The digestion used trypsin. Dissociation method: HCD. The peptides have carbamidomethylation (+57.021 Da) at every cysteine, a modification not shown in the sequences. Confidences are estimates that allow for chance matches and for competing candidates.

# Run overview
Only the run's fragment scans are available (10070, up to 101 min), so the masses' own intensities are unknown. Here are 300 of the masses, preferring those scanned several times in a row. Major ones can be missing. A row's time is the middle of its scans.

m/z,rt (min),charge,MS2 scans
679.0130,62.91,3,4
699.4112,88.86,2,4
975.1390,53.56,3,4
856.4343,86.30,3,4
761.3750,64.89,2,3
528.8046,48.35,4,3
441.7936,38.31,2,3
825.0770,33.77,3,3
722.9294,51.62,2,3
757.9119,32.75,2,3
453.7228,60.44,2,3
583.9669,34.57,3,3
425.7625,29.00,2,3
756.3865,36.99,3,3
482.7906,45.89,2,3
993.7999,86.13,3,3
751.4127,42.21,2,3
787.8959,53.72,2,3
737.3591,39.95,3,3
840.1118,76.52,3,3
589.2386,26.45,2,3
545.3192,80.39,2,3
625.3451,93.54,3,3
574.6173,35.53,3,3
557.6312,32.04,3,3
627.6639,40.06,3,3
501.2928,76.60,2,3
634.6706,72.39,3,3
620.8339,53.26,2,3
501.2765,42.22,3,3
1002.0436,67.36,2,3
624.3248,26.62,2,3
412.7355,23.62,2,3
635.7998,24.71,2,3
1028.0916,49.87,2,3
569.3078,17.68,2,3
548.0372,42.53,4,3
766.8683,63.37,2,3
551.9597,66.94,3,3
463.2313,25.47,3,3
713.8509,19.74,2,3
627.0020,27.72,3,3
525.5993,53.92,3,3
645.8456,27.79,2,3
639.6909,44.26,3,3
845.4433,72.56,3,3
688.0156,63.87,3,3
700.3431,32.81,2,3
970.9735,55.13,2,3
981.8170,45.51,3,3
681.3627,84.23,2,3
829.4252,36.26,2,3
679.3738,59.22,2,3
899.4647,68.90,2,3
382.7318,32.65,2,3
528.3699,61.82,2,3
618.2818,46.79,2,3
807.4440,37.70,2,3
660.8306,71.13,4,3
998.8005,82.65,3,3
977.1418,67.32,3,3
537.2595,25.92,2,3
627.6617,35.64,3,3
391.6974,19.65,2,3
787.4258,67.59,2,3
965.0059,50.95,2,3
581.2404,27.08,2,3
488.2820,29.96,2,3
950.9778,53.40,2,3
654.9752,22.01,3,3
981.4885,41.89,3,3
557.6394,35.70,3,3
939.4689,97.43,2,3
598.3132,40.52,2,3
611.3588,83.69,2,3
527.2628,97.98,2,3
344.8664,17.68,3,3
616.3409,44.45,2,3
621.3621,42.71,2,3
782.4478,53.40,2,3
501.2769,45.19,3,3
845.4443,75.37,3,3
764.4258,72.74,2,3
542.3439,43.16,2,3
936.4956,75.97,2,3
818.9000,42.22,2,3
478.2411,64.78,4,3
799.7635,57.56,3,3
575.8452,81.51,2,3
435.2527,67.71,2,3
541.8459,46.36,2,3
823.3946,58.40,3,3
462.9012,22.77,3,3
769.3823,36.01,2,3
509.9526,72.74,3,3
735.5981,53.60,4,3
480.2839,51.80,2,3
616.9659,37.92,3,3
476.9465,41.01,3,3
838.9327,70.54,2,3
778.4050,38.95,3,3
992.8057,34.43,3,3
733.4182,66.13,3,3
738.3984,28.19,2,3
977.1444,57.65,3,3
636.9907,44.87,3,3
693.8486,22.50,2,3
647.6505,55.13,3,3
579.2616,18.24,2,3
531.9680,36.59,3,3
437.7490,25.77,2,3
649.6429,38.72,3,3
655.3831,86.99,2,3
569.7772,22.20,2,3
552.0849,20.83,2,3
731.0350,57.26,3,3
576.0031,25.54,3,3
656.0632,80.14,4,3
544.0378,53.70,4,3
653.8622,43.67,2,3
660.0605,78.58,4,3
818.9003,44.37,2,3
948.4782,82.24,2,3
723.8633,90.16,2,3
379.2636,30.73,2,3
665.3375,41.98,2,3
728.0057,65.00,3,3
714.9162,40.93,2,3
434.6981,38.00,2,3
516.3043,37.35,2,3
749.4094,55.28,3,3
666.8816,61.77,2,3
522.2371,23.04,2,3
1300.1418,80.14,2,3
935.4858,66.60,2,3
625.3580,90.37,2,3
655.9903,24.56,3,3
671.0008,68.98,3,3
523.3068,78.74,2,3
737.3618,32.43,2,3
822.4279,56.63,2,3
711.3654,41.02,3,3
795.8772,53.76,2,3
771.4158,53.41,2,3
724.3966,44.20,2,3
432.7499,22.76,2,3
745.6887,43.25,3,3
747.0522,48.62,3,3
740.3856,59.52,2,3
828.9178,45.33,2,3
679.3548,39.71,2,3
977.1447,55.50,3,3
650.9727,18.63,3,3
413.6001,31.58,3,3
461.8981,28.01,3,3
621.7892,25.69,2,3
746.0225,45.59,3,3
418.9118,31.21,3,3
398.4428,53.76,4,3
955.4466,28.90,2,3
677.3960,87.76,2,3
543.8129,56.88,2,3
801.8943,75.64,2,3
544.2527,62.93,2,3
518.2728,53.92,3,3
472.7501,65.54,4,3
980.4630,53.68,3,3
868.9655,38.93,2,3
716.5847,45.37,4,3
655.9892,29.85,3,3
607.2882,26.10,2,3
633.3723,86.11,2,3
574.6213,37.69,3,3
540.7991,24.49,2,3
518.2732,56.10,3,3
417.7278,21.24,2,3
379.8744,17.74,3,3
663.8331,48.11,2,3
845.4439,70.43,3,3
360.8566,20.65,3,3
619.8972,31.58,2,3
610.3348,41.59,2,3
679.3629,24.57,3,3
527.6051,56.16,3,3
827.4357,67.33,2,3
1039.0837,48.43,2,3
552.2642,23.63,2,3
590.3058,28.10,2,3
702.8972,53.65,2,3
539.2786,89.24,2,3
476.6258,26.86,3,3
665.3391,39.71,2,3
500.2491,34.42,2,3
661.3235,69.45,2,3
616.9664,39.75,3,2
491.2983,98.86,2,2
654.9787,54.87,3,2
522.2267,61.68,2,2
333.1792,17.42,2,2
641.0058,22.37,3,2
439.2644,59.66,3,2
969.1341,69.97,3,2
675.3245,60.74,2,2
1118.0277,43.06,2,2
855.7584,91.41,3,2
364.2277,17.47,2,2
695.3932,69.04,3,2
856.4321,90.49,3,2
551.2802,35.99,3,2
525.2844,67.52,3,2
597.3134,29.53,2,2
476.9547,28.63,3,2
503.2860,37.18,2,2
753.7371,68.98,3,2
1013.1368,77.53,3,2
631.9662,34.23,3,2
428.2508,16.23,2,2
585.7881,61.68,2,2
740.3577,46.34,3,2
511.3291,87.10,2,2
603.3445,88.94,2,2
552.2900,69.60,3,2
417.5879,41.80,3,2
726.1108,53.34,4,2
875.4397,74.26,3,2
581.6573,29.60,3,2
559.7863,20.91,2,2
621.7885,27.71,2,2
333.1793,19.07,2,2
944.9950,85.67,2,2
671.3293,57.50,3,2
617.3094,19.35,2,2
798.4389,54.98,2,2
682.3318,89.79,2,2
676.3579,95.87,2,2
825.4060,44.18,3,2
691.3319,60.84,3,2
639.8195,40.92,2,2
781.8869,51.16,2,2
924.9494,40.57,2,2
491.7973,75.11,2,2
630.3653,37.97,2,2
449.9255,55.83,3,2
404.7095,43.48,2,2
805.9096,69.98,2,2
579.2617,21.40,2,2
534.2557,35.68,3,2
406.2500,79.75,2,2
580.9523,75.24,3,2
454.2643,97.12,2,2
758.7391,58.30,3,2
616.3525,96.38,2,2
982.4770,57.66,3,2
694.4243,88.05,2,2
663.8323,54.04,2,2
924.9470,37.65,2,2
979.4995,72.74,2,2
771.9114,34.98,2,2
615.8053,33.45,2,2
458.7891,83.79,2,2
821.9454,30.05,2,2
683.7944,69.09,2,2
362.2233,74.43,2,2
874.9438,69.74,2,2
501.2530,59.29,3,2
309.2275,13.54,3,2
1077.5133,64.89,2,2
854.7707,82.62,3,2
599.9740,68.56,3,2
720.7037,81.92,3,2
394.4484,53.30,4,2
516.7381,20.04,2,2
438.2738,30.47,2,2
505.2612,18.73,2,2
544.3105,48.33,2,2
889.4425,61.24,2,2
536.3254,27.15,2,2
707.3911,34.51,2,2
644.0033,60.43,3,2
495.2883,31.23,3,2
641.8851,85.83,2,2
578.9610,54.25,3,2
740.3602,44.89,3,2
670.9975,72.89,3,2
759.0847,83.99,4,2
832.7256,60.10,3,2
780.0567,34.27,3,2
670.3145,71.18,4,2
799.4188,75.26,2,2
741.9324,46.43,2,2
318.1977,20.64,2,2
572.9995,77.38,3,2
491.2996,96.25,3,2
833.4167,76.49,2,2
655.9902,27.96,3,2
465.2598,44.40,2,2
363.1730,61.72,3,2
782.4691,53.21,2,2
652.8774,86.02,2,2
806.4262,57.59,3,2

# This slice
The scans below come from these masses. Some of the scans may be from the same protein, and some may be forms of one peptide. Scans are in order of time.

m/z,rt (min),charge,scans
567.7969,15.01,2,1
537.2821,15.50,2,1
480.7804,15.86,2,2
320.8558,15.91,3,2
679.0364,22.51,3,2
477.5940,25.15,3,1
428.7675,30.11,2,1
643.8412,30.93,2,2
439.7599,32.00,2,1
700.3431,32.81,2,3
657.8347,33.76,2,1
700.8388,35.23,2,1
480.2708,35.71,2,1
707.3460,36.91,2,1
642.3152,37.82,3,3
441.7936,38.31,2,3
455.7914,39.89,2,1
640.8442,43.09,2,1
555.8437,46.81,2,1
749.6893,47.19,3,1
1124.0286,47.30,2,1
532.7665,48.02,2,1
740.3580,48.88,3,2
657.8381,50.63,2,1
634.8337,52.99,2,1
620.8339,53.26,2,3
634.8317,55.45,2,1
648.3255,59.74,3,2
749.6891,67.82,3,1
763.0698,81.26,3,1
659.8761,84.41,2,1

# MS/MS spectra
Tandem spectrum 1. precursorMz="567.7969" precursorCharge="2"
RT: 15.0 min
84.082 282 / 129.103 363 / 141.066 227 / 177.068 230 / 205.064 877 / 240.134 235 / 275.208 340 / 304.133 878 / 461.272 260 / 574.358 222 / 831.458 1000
Matched peaks: y2 (275.208), y4 (461.272), y5 (574.358), y8 (831.458), b2 (205.064), b3 (304.133), y1-H2O (129.103), b2-CH4SO (141.066), b3-CH4SO (240.134), a2 (177.068), imm. K-NH3 (84.082)
Proposed peptide: M[+15.9949]GVGEAIADKK
Confidence: 0.99

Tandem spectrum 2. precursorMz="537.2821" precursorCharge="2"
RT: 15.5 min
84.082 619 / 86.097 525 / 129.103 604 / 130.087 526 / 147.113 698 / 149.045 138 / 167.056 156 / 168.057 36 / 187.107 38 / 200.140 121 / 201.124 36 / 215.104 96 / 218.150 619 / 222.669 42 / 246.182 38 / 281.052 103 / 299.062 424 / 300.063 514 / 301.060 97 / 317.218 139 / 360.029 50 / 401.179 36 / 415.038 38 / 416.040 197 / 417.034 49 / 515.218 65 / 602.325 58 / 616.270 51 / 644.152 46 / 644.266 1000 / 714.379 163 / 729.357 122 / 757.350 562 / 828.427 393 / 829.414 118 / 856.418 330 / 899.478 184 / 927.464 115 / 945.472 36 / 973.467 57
Matched peaks: y1 (147.113), y2 (218.150), y3 (317.218), b3 (401.179), b4 (515.218), b5 (644.266), b6 (757.350), b7 (856.418), b8 (927.464), y1-H2O (129.103), y1-NH3 (130.087), y2-H2O (200.140), y2-NH3 (201.124), a5 (616.270), a6 (729.357), a7 (828.427), imm. K-NH3 (84.082), imm. L/I (86.097)
Proposed peptide: [+27.9949]-TRDNEIVAK
Confidence: 0.55
Lower-ranked matches: T[+27.9949]RDNEIVAK (confidence 0.30)
These differ only in where the modification sits.

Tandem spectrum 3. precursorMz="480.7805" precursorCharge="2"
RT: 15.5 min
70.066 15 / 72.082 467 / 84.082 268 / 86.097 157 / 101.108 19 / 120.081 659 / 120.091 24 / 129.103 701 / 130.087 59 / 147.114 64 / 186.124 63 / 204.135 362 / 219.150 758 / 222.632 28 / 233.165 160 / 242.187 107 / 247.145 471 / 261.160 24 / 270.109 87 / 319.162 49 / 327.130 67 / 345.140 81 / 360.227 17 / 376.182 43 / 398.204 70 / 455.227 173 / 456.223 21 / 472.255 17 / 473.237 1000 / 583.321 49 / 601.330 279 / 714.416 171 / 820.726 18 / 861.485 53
Matched peaks: y1 (147.114), y2 (204.135), y3 (319.162), y4 (376.182), y5 (473.237), y6 (601.330), y7 (714.416), y8 (861.485), b2 (247.145), b3 (360.227), y1-H2O (129.103), y1-NH3 (130.087), y2-H2O (186.124), y5-H2O (455.227), y6-H2O (583.321), a2 (219.150), internal-FI-CO (233.165), internal-IK (242.187), internal-FI (261.160), internal-PGS[+27.9949] (270.109), internal-PGS[+27.9949]G (327.130), internal-KPGS[+27.9949] (398.204), imm. P (70.066), imm. V (72.082), imm. K-NH3 (84.082), imm. L/I (86.097), imm. K (101.108), imm. F (120.081)
Proposed peptide: VFIKPGS[+27.9949]GK
Confidence: 0.90

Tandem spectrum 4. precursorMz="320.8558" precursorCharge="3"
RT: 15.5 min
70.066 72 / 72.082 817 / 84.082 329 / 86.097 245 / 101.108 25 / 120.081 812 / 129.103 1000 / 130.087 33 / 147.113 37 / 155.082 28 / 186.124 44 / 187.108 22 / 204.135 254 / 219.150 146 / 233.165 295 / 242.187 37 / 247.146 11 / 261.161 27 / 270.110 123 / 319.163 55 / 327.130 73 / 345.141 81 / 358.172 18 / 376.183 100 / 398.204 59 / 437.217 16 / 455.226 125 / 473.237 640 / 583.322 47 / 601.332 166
Same neutral mass as scan 3, at another charge and at about the same time. The peaks in common include scan 3's b2, y1, y2, y3, y4, y5 and y6.
Matched peaks: y1 (147.113), y2 (204.135), y3 (319.163), y4 (376.183), y5 (473.237), y6 (601.332), b2 (247.146), y1-H2O (129.103), y1-NH3 (130.087), y2-H2O (186.124), y2-NH3 (187.108), y4-H2O (358.172), y5-H2O (455.226), y6-H2O (583.322), a2 (219.150), internal-PG (155.082), internal-FI-CO (233.165), internal-IK (242.187), internal-FI (261.161), internal-PGS[+27.9949] (270.110), internal-PGS[+27.9949]G (327.130), internal-KPGS[+27.9949] (398.204), imm. P (70.066), imm. V (72.082), imm. K-NH3 (84.082), imm. L/I (86.097), imm. K (101.108), imm. F (120.081)
Proposed peptide: VFIKPGS[+27.9949]GK
Confidence: 0.90

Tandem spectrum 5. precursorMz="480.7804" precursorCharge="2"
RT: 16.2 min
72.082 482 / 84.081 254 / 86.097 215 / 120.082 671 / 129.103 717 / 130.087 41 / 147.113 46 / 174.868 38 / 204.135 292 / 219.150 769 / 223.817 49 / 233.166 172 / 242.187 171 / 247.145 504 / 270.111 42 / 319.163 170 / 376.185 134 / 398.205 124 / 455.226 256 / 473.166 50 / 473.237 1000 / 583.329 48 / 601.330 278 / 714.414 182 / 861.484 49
The same precursor as scan 3. Shared peaks include scan 3's y1, y2, y3, y4, y5, y6, y7 and y8.
Matched peaks: y1 (147.113), y2 (204.135), y3 (319.163), y4 (376.185), y5 (473.237), y6 (601.330), y7 (714.414), y8 (861.484), b2 (247.145), y1-H2O (129.103), y1-NH3 (130.087), y5-H2O (455.226), a2 (219.150), internal-IK (242.187), internal-PGS[+27.9949] (270.111), internal-KPGS[+27.9949] (398.205), imm. V (72.082), imm. K-NH3 (84.081), imm. L/I (86.097), imm. F (120.082)
Proposed peptide: VFIKPGS[+27.9949]GK
Confidence: 0.90

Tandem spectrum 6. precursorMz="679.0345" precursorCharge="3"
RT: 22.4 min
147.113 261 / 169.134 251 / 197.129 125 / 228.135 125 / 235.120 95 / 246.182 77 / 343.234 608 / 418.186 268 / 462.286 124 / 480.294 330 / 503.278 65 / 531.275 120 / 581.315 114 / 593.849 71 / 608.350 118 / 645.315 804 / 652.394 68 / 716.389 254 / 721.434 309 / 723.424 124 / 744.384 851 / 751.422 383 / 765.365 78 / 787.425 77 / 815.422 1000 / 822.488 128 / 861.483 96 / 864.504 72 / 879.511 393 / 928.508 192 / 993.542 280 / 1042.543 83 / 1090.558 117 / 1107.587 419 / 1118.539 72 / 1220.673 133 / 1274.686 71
Matched peaks: y1 (147.113), y2 (246.182), y3 (343.234), y4 (480.294), y5 (608.350), y6 (721.434), y7 (822.488), y8 (879.511), y9 (993.542), y10 (1107.587), y11 (1220.673), b3 (418.186), b4 (531.275), b5 (645.315), b6 (744.384), b7 (815.422), b8 (928.508), b9 (1042.543), y4-H2O (462.286), y8-H2O (861.483), y10-NH3 (1090.558), y12-NH3 (1274.686), b5-CH4SO (581.315), b7-CH4SO (751.422), b8-CH4SO (864.504), a4 (503.278), a6 (716.389), a7 (787.425), internal-PV-CO (169.134), internal-PV (197.129), internal-IN (228.135), internal-HP (235.120)
Proposed peptide: RNM[+15.9949]INVALNNGTLQHPVK
Confidence: 0.99

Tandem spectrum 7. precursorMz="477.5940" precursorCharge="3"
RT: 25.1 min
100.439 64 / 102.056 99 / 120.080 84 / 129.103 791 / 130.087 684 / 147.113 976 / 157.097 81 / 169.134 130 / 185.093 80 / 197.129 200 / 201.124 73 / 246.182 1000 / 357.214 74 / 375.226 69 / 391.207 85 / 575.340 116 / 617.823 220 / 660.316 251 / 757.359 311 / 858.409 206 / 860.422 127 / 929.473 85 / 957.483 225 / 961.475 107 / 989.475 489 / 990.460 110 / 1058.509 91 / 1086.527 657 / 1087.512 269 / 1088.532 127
Matched peaks: y1 (147.113), y2 (246.182), y3 (375.226), y5 (575.340), y11++ (617.823), b2 (197.129), b9 (957.483), y1-H2O (129.103), y1-NH3 (130.087), y3-H2O (357.214), a2 (169.134), internal-PS-CO (157.097), internal-PS (185.093), internal-TV (201.124), internal-SFR (391.207), imm. E (102.056), imm. F (120.080)
Proposed peptide: VPSFRPGDTVEVK
Confidence: 0.99

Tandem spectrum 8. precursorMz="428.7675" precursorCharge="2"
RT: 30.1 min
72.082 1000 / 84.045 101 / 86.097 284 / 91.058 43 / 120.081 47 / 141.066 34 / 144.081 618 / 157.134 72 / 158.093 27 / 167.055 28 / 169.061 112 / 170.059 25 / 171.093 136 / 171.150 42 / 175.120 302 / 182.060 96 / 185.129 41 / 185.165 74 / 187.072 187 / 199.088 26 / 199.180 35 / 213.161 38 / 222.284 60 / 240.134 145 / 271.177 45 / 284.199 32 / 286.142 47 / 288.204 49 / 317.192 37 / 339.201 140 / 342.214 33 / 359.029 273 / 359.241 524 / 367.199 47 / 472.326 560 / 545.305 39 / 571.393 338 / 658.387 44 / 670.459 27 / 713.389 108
Matched peaks: y1 (175.120), y2 (288.204), y3 (359.241), y4 (472.326), y5 (571.393), y6 (670.459), b2 (187.072), b3 (286.142), y1-NH3 (158.093), y2-NH3 (271.177), y3-NH3 (342.214), b2-H2O (169.061), b4-H2O (367.199), internal-IA-CO (157.134), internal-IA (185.129), internal-VI-CO (185.165), internal-VI (213.161), internal-VIA (284.199), imm. V (72.082), imm. E-H2O (84.045), imm. L/I (86.097)
Proposed peptide: EGVVIAIR
Confidence: 0.99

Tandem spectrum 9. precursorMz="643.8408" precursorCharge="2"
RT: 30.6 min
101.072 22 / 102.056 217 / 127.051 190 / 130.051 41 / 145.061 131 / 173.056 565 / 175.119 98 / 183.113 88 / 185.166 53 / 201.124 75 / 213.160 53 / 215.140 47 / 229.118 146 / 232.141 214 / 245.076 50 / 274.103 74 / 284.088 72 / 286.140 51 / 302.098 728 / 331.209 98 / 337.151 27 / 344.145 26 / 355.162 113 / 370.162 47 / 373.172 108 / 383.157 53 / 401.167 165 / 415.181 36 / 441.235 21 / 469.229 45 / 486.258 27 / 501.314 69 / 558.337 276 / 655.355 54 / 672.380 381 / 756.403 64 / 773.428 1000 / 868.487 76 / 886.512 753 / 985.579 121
Matched peaks: y1 (175.119), y2 (232.141), y3 (331.209), y5 (501.314), y6 (558.337), y7 (672.380), y8 (773.428), y9 (886.512), y10 (985.579), b2 (173.056), b3 (302.098), b4 (401.167), y7-NH3 (655.355), y8-NH3 (756.403), b3-H2O (284.088), b4-H2O (383.157), a2 (145.061), a3 (274.103), a4 (373.172), internal-VL-CO (185.166), internal-EV-CO (201.124), internal-VL (213.160), internal-LT (215.140), internal-EV (229.118), internal-DE (245.076), internal-DEV (344.145), imm. E (102.056)
Proposed peptide: GDEVLTNGGLVGR
Confidence: 0.99

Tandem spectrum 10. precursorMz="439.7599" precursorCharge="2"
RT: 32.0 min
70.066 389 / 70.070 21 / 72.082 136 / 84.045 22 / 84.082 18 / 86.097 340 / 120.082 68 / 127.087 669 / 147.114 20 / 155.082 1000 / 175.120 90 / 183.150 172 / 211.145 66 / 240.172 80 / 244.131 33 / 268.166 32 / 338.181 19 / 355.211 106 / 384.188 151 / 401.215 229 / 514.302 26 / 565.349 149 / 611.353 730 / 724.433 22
Matched peaks: y1 (175.120), y3 (401.215), y4 (514.302), y5 (611.353), y6 (724.433), b2 (155.082), b3 (268.166), y3-NH3 (384.188), a2 (127.087), a3 (240.172), internal-PI-CO (183.150), internal-PI (211.145), imm. P (70.066), imm. L/I (86.097)
Proposed peptide: GPIPLPT[+27.9949]R
Confidence: 0.90

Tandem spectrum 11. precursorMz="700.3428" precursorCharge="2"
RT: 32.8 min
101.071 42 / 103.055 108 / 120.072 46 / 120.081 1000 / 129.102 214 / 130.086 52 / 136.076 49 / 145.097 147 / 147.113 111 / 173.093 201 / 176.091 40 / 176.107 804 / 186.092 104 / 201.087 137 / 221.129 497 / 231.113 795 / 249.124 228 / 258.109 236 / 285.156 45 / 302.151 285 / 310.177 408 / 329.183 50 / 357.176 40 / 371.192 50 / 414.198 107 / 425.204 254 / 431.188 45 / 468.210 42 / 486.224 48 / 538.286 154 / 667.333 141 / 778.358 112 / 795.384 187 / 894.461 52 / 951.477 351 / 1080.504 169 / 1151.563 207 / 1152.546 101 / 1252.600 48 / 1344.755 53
Matched peaks: y1 (147.113), y2 (310.177), y3 (425.204), y4 (538.286), y5 (667.333), y6 (795.384), y7 (894.461), y8 (951.477), y10 (1151.563), y11 (1252.600), b2 (249.124), y1-H2O (129.102), y1-NH3 (130.086), y6-NH3 (778.358), b2-H2O (231.113), b3-H2O (302.151), b4-H2O (431.188), a2 (221.129), internal-TA-CO (145.097), internal-TA (173.093), internal-AE (201.087), internal-QE (258.109), internal-GVQ (285.156), internal-VQE (357.176), internal-QEI (371.192), internal-EGVQ (414.198), imm. Q (101.071), imm. F (120.081), imm. Y (136.076)
Proposed peptide: FTAEGVQEIDYK
Confidence: 0.99

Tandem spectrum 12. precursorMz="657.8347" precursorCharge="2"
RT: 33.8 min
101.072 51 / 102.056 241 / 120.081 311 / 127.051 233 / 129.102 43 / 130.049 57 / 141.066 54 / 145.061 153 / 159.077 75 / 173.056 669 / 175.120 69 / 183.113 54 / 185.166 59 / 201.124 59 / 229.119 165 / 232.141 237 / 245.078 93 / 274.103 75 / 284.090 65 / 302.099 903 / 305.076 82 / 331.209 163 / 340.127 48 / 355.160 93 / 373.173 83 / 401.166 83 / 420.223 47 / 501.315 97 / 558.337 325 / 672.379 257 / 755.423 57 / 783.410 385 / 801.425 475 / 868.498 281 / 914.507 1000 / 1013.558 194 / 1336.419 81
Relative to scan 9, this peptide measures about 27.99 Da heavier. Shared peaks include that scan's b3, b4, y1, y2, y3, y5, y6 and y7. Moved by the same mass: that scan's y8 to 801.425, y9 to 914.507.
Matched peaks: y1 (175.120), y2 (232.141), y3 (331.209), y5 (501.315), y6 (558.337), y7 (672.379), y8 (801.425), y9 (914.507), b2 (173.056), b3 (302.099), b4 (401.166), y8-H2O (783.410), b3-H2O (284.090), a2 (145.061), a3 (274.103), a4 (373.173), internal-EV-CO (201.124), internal-EV (229.119), internal-DE (245.078), imm. E (102.056)
Proposed peptide: GDEVLT[+27.9949]NGGLVGR
Confidence: 0.90

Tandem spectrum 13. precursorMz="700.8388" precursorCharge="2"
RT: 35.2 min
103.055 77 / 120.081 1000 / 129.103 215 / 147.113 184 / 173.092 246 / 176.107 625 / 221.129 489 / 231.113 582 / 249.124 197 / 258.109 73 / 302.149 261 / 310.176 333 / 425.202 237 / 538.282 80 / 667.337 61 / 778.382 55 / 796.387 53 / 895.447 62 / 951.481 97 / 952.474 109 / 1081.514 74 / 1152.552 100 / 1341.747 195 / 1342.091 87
Against scan 11, this peptide measures about 0.99 Da heavier. The peaks in common include scan 11's b2, y1, y2, y3, y4 and y5. Shifted by that mass: scan 11's y6 to 796.387, y7 to 895.447, y8 to 952.474, y10 to 1152.552.
Matched peaks: y1 (147.113), y2 (310.176), y3 (425.202), y4 (538.282), y5 (667.337), y6 (796.387), y7 (895.447), y8 (952.474), y9 (1081.514), y10 (1152.552), b2 (249.124), y1-H2O (129.103), y6-H2O (778.382), b2-H2O (231.113), b3-H2O (302.149), a2 (221.129), internal-TA (173.092), internal-AEG (258.109), imm. F (120.081)
Proposed peptide: FTAEGVQ[+0.9840]EIDYK
Confidence: 0.99

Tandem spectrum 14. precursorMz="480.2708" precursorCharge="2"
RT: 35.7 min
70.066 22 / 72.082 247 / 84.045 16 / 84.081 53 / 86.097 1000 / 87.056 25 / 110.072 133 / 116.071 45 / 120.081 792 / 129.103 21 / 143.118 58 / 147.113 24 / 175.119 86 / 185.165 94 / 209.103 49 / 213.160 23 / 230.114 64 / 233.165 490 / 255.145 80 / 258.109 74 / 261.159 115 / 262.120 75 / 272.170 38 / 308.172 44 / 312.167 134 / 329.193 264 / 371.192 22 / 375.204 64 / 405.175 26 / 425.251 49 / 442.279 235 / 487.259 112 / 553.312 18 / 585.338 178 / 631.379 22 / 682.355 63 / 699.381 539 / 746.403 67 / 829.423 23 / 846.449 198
Matched peaks: y1 (175.119), y2 (272.170), y3 (329.193), y4 (442.279), y5 (585.338), y6 (699.381), y7 (846.449), b2 (261.159), b3 (375.204), y2-NH3 (255.145), y3-NH3 (312.167), y4-NH3 (425.251), y6-NH3 (682.355), y7-NH3 (829.423), a2 (233.165), internal-NE[+14.0157]-CO (230.114), internal-NE[+14.0157] (258.109), internal-FN (262.120), internal-NE[+14.0157]L (371.192), internal-FNE[+14.0157] (405.175), imm. P (70.066), imm. L/I (86.097), imm. N (87.056), imm. F (120.081)
Proposed peptide: LFNE[+14.0157]LGPR
Confidence: 0.90

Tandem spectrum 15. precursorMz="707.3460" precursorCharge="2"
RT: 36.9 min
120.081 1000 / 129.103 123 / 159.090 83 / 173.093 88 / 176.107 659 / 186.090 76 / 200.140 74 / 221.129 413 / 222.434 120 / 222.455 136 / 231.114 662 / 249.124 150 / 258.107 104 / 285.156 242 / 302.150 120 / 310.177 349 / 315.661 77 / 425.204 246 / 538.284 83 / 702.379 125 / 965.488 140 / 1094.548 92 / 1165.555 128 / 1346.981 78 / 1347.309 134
Compared with scan 11, this peptide measures about 14.01 Da heavier. Shared peaks include that scan's b2, y2, y3 and y4. Moved by the same mass: scan 11's y8 to 965.488, y10 to 1165.555.
Matched peaks: y2 (310.177), y3 (425.204), y4 (538.284), y8 (965.488), y9 (1094.548), y10 (1165.555), b2 (249.124), y1-H2O (129.103), b2-H2O (231.114), b3-H2O (302.150), a2 (221.129), internal-TA (173.093), internal-AEG (258.107), internal-GVQ (285.156), imm. F (120.081)
Proposed peptide: FTAEGVQE[+14.0157]IDYK
Confidence: 0.80

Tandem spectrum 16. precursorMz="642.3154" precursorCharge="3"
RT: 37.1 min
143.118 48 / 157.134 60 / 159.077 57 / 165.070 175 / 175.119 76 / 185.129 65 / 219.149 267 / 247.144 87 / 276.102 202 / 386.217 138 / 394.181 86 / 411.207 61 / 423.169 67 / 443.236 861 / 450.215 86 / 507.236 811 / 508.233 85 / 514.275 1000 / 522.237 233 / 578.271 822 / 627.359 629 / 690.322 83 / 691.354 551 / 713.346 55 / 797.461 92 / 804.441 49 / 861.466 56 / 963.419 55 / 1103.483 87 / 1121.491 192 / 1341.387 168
Matched peaks: y1 (175.119), y4 (450.215), y5 (507.236), y6 (578.271), y7 (691.354), y8 (804.441), y9 (861.466), b2 (247.144), b3 (394.181), b4 (522.237), b6 (690.322), b9 (963.419), b11 (1121.491), y4-CH4SO (386.217), y5-CH4SO (443.236), y6-CH4SO (514.275), y7-CH4SO (627.359), y9-CH4SO (797.461), b11-H2O (1103.483), a2 (219.149), internal-IA-CO (157.134), internal-AS (159.077), internal-IA (185.129), internal-M[+15.9949]Q (276.102), internal-FM[+15.9949]Q (423.169)
Proposed peptide: VFM[+15.9949]QPASEGTGIIAGGAM[+15.9949]R
Confidence: 0.99

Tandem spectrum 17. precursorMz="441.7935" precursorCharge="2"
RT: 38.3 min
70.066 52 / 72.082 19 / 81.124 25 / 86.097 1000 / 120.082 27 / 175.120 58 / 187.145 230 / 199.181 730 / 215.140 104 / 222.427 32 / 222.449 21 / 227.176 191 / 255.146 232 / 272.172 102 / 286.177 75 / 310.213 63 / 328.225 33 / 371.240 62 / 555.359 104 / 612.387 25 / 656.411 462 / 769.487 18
Matched peaks: y1 (175.120), y2 (272.172), y3 (371.240), y5 (555.359), y6 (656.411), y7 (769.487), b2 (227.176), b3 (328.225), y2-NH3 (255.146), b3-H2O (310.213), a2 (199.181), internal-IT-CO (187.145), internal-IT (215.140), internal-TIA (286.177), imm. P (70.066), imm. V (72.082), imm. L/I (86.097)
Proposed peptide: LITIAVPR
Confidence: 0.99

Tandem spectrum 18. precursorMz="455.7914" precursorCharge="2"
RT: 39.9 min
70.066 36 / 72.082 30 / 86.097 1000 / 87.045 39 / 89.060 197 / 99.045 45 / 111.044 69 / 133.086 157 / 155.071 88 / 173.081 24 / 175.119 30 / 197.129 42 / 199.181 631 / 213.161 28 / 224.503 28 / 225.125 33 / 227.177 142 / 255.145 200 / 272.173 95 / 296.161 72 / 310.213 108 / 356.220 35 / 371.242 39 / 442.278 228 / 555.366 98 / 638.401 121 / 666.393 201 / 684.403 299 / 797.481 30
Compared with scan 17, this peptide measures about 28.00 Da heavier. Shared peaks include scan 17's b2, y1, y2, y3 and y5. Shifted by that mass: scan 17's b3 to 356.220, y6 to 684.403, y7 to 797.481.
Matched peaks: y1 (175.119), y2 (272.173), y3 (371.242), y4 (442.278), y5 (555.366), y6 (684.403), y7 (797.481), b2 (227.177), b3 (356.220), y2-NH3 (255.145), y6-H2O (666.393), a2 (199.181), internal-VP (197.129), imm. P (70.066), imm. V (72.082), imm. L/I (86.097)
Proposed peptide: LIT[+27.9949]IAVPR
Confidence: 0.90

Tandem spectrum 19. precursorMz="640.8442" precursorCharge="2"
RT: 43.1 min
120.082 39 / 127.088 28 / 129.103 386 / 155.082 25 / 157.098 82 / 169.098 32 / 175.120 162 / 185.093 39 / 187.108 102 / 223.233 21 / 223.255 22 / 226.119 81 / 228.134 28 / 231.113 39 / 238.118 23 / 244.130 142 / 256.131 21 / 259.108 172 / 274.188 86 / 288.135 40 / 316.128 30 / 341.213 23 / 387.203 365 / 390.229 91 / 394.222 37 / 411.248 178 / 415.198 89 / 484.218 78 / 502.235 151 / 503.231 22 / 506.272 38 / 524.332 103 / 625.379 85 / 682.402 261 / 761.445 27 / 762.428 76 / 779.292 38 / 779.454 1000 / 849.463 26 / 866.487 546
Matched peaks: y1 (175.120), y2 (274.188), y3 (411.248), y4 (524.332), y5 (625.379), y6 (682.402), y7 (779.454), y7++ (390.229), y8 (866.487), b2 (259.108), b3 (316.128), b4 (415.198), b5 (502.235), y3-NH3 (394.222), y7-H2O (761.445), y7-NH3 (762.428), y8-NH3 (849.463), b5-H2O (484.218), a2 (231.113), a3 (288.135), a4 (387.203), internal-PG-CO (127.088), internal-GV-CO (129.103), internal-PG (155.082), internal-GV (157.098), internal-VS-H2O (169.098), internal-SP (185.093), internal-VS (187.108), internal-GVS-H2O (226.119), internal-PGT-H2O (238.118), internal-GVS (244.130), internal-PGT (256.131), internal-PGTIH (506.272), imm. F (120.082)
Proposed peptide: [-17.0265]-QFGVSPGTIHVR
Confidence: 0.99

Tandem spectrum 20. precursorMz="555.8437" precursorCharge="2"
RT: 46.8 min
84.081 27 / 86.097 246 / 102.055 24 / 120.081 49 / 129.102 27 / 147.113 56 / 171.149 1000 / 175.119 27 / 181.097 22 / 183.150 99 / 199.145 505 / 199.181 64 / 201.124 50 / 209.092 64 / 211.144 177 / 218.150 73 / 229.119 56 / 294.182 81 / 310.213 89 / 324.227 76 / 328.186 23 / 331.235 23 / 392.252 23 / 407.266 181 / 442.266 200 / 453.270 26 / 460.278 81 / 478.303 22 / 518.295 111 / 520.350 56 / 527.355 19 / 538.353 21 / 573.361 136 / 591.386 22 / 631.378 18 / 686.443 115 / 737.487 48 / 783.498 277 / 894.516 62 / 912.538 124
Matched peaks: y1 (147.113), y2 (218.150), y3 (331.235), y4 (460.278), y5 (573.361), y6 (686.443), y7 (783.498), y7++ (392.252), y8 (912.538), b2 (199.145), b3 (328.186), y1-H2O (129.102), y2-NH3 (201.124), y4-H2O (442.266), a2 (171.149), internal-PL-CO (183.150), internal-PL (211.144), internal-VE (229.119), internal-PLI (324.227), internal-EPLI (453.270), imm. K-NH3 (84.081), imm. L/I (86.097), imm. E (102.055)
Proposed peptide: VVEPLIT[+27.9949]LAK
Confidence: 0.90

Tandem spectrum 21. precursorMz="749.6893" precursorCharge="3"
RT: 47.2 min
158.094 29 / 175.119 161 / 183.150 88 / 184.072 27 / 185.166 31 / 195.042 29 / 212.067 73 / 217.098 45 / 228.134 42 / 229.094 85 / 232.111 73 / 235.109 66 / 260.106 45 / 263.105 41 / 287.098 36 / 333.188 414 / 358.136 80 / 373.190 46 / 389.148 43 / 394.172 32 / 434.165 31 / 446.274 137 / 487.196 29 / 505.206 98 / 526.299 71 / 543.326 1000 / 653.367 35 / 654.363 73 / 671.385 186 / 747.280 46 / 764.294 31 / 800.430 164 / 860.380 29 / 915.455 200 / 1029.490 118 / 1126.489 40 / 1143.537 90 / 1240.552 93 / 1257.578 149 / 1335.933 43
Matched peaks: y1 (175.119), y3 (333.188), y4 (446.274), y5 (543.326), y6 (671.385), y7 (800.430), y8 (915.455), y9 (1029.490), y10 (1143.537), y11 (1257.578), b2 (263.105), b4 (434.165), b5 (505.206), y1-NH3 (158.094), y5-NH3 (526.299), y6-H2O (653.367), y6-NH3 (654.363), y11-NH3 (1240.552), b5-H2O (487.196), b7-NH3 (747.280), a2 (235.109), internal-LN (228.134), internal-NN (229.094), internal-CV-CO (232.111), internal-CV (260.106), internal-DGN (287.098), internal-DGNA (358.136), internal-CVI (373.190)
Proposed peptide: FDGNACVILNNNS[+27.9949]EQPIGTR
Confidence: 0.90

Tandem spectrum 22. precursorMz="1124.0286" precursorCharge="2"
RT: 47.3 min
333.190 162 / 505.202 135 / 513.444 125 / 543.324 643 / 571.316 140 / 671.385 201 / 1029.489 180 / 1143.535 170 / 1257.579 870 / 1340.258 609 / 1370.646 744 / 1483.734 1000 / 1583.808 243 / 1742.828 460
Matched peaks: y3 (333.190), y5 (543.324), y6 (671.385), y9 (1029.489), y10 (1143.535), y11 (1257.579), y12 (1370.646), y13 (1483.734), y15 (1742.828), b5 (505.202)
Proposed peptide: FDGNACVILNNNS[+27.9949]EQPIGTR
Confidence: 0.35

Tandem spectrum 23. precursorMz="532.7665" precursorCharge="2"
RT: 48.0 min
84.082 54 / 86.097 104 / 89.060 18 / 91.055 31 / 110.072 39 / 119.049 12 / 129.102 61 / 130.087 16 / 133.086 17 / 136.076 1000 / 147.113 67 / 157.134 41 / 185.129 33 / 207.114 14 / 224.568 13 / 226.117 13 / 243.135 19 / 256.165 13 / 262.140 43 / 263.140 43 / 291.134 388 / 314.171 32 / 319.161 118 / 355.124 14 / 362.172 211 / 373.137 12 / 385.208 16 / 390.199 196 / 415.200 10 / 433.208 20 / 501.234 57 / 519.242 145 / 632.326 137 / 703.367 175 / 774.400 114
Matched peaks: y1 (147.113), y2 (262.140), y3 (319.161), y4 (390.199), y5 (519.242), y6 (632.326), y7 (703.367), y8 (774.400), b2 (291.134), b3 (362.172), b4 (433.208), y1-H2O (129.102), y1-NH3 (130.087), y5-H2O (501.234), b4-H2O (415.200), a2 (263.140), internal-AI-CO (157.134), internal-AI (185.129), internal-IE (243.135), internal-AAI (256.165), internal-AIE (314.171), internal-EAGD (373.137), internal-AAIE (385.208), imm. K-NH3 (84.082), imm. L/I (86.097), imm. Y (136.076)
Proposed peptide: [+27.9949]-VYAAIEAGDK
Confidence: 0.85

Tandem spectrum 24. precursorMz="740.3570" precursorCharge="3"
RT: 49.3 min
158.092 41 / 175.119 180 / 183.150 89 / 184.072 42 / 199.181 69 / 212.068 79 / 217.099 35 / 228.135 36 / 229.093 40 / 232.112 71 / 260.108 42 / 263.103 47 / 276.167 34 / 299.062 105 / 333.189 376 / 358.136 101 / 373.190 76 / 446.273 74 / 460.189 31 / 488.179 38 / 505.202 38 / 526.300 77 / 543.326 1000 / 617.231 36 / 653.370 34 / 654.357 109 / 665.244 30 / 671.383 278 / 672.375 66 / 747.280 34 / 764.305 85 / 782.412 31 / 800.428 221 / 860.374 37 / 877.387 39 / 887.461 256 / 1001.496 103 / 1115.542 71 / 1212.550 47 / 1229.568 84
Against scan 21, this peptide measures about 28.00 Da lighter. Recurring here: that scan's b2, b5, y1, y3, y4, y5, y6 and y7. Shifted by that mass: that scan's y8 to 887.461, y9 to 1001.496, y10 to 1115.542.
Matched peaks: y1 (175.119), y2 (276.167), y3 (333.189), y4 (446.273), y5 (543.326), y6 (671.383), y7 (800.428), y8 (887.461), y9 (1001.496), y10 (1115.542), b2 (263.103), b5 (505.202), b7 (764.305), b8 (877.387), y1-NH3 (158.092), y5-NH3 (526.300), y6-H2O (653.370), y6-NH3 (654.357), y7-H2O (782.412), y11-NH3 (1212.550), b5-NH3 (488.179), b7-NH3 (747.280), internal-LN (228.135), internal-NN (229.093), internal-CV-CO (232.112), internal-CV (260.108), internal-DGNA (358.136), internal-CVI (373.190)
Proposed peptide: FDGNACVILNNNSEQPIGTR
Confidence: 0.99

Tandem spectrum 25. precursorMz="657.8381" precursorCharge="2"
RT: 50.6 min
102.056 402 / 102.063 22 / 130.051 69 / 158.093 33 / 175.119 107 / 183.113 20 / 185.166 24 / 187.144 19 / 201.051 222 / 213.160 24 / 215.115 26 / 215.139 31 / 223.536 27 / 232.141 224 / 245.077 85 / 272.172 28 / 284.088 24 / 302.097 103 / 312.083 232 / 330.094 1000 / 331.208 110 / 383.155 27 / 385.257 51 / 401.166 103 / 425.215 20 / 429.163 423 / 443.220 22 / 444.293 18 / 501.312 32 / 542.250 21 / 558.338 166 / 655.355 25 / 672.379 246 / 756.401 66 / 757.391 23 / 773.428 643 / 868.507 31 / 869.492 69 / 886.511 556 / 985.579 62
The same precursor as scan 12, but 17 min later. A modification may sit on another residue here, which would move the fragments between the two sites. The peaks in common include that scan's y1, y2, y3, y5, y6 and y7.
Matched peaks: y1 (175.119), y2 (232.141), y3 (331.208), y4 (444.293), y5 (501.312), y6 (558.338), y7 (672.379), y8 (773.428), y9 (886.511), y10 (985.579), b2 (201.051), b3 (330.094), b4 (429.163), b5 (542.250), y1-NH3 (158.093), y2-NH3 (215.115), y7-NH3 (655.355), y8-NH3 (756.401), y9-H2O (868.507), y9-NH3 (869.492), b3-H2O (312.083), a3 (302.097), a4 (401.166), internal-VL-CO (185.166), internal-LT-CO (187.144), internal-VL (213.160), internal-LT (215.139), internal-DE (245.077), imm. E (102.056)
Proposed peptide: [+27.9949]-GDEVLTNGGLVGR
Confidence: 0.85

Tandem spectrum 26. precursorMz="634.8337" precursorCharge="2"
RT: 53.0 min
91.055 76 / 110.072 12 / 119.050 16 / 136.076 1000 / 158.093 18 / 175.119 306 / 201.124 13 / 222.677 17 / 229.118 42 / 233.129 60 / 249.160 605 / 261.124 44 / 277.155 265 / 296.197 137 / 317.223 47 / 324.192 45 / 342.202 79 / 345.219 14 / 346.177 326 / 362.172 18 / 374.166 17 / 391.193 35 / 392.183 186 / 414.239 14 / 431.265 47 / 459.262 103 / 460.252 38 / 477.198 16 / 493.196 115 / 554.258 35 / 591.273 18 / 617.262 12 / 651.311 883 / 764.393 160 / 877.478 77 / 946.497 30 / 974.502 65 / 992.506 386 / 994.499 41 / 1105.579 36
Matched peaks: y1 (175.119), y3 (391.193), y4 (554.258), y5 (651.311), y6 (764.393), y7 (877.478), y8 (992.506), y9 (1105.579), b2 (277.155), b3 (392.183), y1-NH3 (158.093), y8-H2O (974.502), a2 (249.160), internal-LS[+27.9949]-CO (201.124), internal-LS[+27.9949] (229.118), internal-PY-CO (233.129), internal-PY (261.124), internal-LS[+27.9949]L-H2O (324.192), internal-LS[+27.9949]L (342.202), internal-PYT (362.172), internal-PYTD (477.198), imm. Y (136.076)
Proposed peptide: YLS[+27.9949]LLPYTDR
Confidence: 0.90

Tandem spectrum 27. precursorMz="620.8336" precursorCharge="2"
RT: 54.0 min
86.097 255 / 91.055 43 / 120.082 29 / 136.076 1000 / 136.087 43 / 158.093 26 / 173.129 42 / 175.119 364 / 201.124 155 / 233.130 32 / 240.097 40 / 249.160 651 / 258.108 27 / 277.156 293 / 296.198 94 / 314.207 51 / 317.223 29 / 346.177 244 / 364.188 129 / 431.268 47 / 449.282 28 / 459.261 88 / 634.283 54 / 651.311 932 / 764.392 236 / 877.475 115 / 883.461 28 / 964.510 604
Relative to scan 26, this peptide measures about 28.00 Da lighter. Recurring here: scan 26's b2, y1, y5, y6 and y7. Moved by the same mass: that scan's b3 to 364.188, y8 to 964.510.
Matched peaks: y1 (175.119), y5 (651.311), y6 (764.392), y7 (877.475), y8 (964.510), b2 (277.156), b3 (364.188), y1-NH3 (158.093), y5-NH3 (634.283), b3-H2O (346.177), b4-H2O (459.261), a2 (249.160), internal-LS-CO (173.129), internal-LS (201.124), internal-LSL-H2O (296.198), internal-LSL (314.207), imm. L/I (86.097), imm. Y (136.076)
Proposed peptide: YLSLLPYTDR
Confidence: 0.99

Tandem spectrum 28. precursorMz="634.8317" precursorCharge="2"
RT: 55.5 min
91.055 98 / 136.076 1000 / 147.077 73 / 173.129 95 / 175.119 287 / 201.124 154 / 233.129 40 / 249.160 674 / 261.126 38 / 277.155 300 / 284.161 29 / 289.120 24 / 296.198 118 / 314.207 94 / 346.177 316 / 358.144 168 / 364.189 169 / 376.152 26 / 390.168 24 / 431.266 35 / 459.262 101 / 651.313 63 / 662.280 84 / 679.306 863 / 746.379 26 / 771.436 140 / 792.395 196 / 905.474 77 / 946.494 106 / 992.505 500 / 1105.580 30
The same precursor as scan 26, but 2 min later. A modification may sit on another residue here, which would move the fragments between the two sites. Recurring here: that scan's b2, y1 and y8.
Matched peaks: y1 (175.119), y5 (679.306), y6 (792.395), y7 (905.474), y8 (992.505), b2 (277.155), b3 (364.189), y5-NH3 (662.280), b3-H2O (346.177), b4-H2O (459.262), a2 (249.160), internal-LS-CO (173.129), internal-LS (201.124), internal-PY-CO (233.129), internal-PY (261.126), internal-LSL-H2O (296.198), internal-LSL (314.207), internal-PYT[+27.9949] (390.168), imm. Y (136.076)
Proposed peptide: YLSLLPYT[+27.9949]DR
Confidence: 0.85

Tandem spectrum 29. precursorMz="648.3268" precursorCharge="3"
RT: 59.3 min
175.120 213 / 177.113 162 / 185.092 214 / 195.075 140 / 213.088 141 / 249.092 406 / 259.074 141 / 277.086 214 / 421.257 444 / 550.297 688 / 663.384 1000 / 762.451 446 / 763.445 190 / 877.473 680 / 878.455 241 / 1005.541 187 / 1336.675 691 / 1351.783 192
Matched peaks: y1 (175.120), y3 (421.257), y4 (550.297), y5 (663.384), y6 (762.451), y7 (877.473), y8 (1005.541), y11 (1336.675), b2 (277.086), b2-CH4SO (213.088), b2-H2O (259.074), a2 (249.092), internal-PS (185.092)
Proposed peptide: M[+15.9949]ETTKPSFQDVLEFVR
Confidence: 0.99

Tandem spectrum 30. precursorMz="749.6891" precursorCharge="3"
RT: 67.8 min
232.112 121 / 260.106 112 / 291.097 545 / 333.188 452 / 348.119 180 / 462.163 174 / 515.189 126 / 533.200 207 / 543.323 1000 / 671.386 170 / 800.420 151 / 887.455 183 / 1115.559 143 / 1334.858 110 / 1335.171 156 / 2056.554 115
Same precursor as scan 21, but 21 min later. A modification may sit on another residue here, which would move the fragments between the two sites. Shared peaks include scan 21's y3, y5, y6 and y7.
Matched peaks: y3 (333.188), y5 (543.323), y6 (671.386), y7 (800.420), y8 (887.455), y10 (1115.559), b2 (291.097), b3 (348.119), b4 (462.163), b5 (533.200), b5-H2O (515.189), internal-CV-CO (232.112), internal-CV (260.106)
Proposed peptide: [+27.9949]-FDGNACVILNNNSEQPIGTR
Confidence: 0.90

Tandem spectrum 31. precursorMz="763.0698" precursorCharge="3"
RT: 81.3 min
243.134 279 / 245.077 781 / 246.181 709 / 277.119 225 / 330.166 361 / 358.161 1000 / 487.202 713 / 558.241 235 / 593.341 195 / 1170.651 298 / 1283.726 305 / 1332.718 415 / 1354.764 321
Matched peaks: y2 (246.181), y10 (1170.651), y11 (1283.726), y12 (1354.764), b2 (245.077), b3 (358.161), b4 (487.202), b5 (558.241), a3 (330.166), internal-EL (243.134), internal-FE (277.119)
Proposed peptide: [+27.9949]-SELEAFEVALENVRPTVEVK
Confidence: 0.40

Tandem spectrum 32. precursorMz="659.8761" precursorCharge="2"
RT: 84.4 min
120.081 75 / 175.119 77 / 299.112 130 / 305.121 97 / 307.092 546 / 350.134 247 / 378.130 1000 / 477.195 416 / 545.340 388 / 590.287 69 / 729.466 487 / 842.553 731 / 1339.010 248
Matched peaks: y1 (175.119), y5 (545.340), y7 (729.466), y8 (842.553), b2 (307.092), b3 (378.130), b4 (477.195), b5 (590.287), a3 (350.134)
Proposed peptide: [+27.9949]-YDAVIALGTVIR
Confidence: 0.90

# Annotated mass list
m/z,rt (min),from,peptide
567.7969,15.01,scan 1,M[+15.9949]GVGEAIADKK
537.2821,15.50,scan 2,[+27.9949]-TRDNEIVAK (site uncertain)
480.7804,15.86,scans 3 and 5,VFIKPGS[+27.9949]GK
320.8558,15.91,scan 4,VFIKPGS[+27.9949]GK
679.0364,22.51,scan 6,RNM[+15.9949]INVALNNGTLQHPVK
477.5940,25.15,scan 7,VPSFRPGDTVEVK
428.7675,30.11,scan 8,EGVVIAIR
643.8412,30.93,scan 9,GDEVLTNGGLVGR
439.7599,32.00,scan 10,GPIPLPT[+27.9949]R
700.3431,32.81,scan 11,FTAEGVQEIDYK
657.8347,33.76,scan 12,GDEVLT[+27.9949]NGGLVGR
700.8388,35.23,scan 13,FTAEGVQ[+0.9840]EIDYK
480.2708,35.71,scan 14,LFNE[+14.0157]LGPR
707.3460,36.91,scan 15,FTAEGVQE[+14.0157]IDYK (uncertain)
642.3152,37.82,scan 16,VFM[+15.9949]QPASEGTGIIAGGAM[+15.9949]R
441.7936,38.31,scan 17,LITIAVPR
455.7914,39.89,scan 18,LIT[+27.9949]IAVPR
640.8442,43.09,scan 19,[-17.0265]-QFGVSPGTIHVR
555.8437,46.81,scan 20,VVEPLIT[+27.9949]LAK
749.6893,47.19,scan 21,FDGNACVILNNNS[+27.9949]EQPIGTR
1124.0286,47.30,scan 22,FDGNACVILNNNS[+27.9949]EQPIGTR (only a guess)
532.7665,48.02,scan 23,[+27.9949]-VYAAIEAGDK
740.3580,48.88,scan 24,FDGNACVILNNNSEQPIGTR
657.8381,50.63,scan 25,[+27.9949]-GDEVLTNGGLVGR
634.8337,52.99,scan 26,YLS[+27.9949]LLPYTDR
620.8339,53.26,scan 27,YLSLLPYTDR
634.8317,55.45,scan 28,YLSLLPYT[+27.9949]DR
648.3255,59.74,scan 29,M[+15.9949]ETTKPSFQDVLEFVR
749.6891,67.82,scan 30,[+27.9949]-FDGNACVILNNNSEQPIGTR
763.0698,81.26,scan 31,[+27.9949]-SELEAFEVALENVRPTVEVK (only a guess)
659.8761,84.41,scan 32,[+27.9949]-YDAVIALGTVIR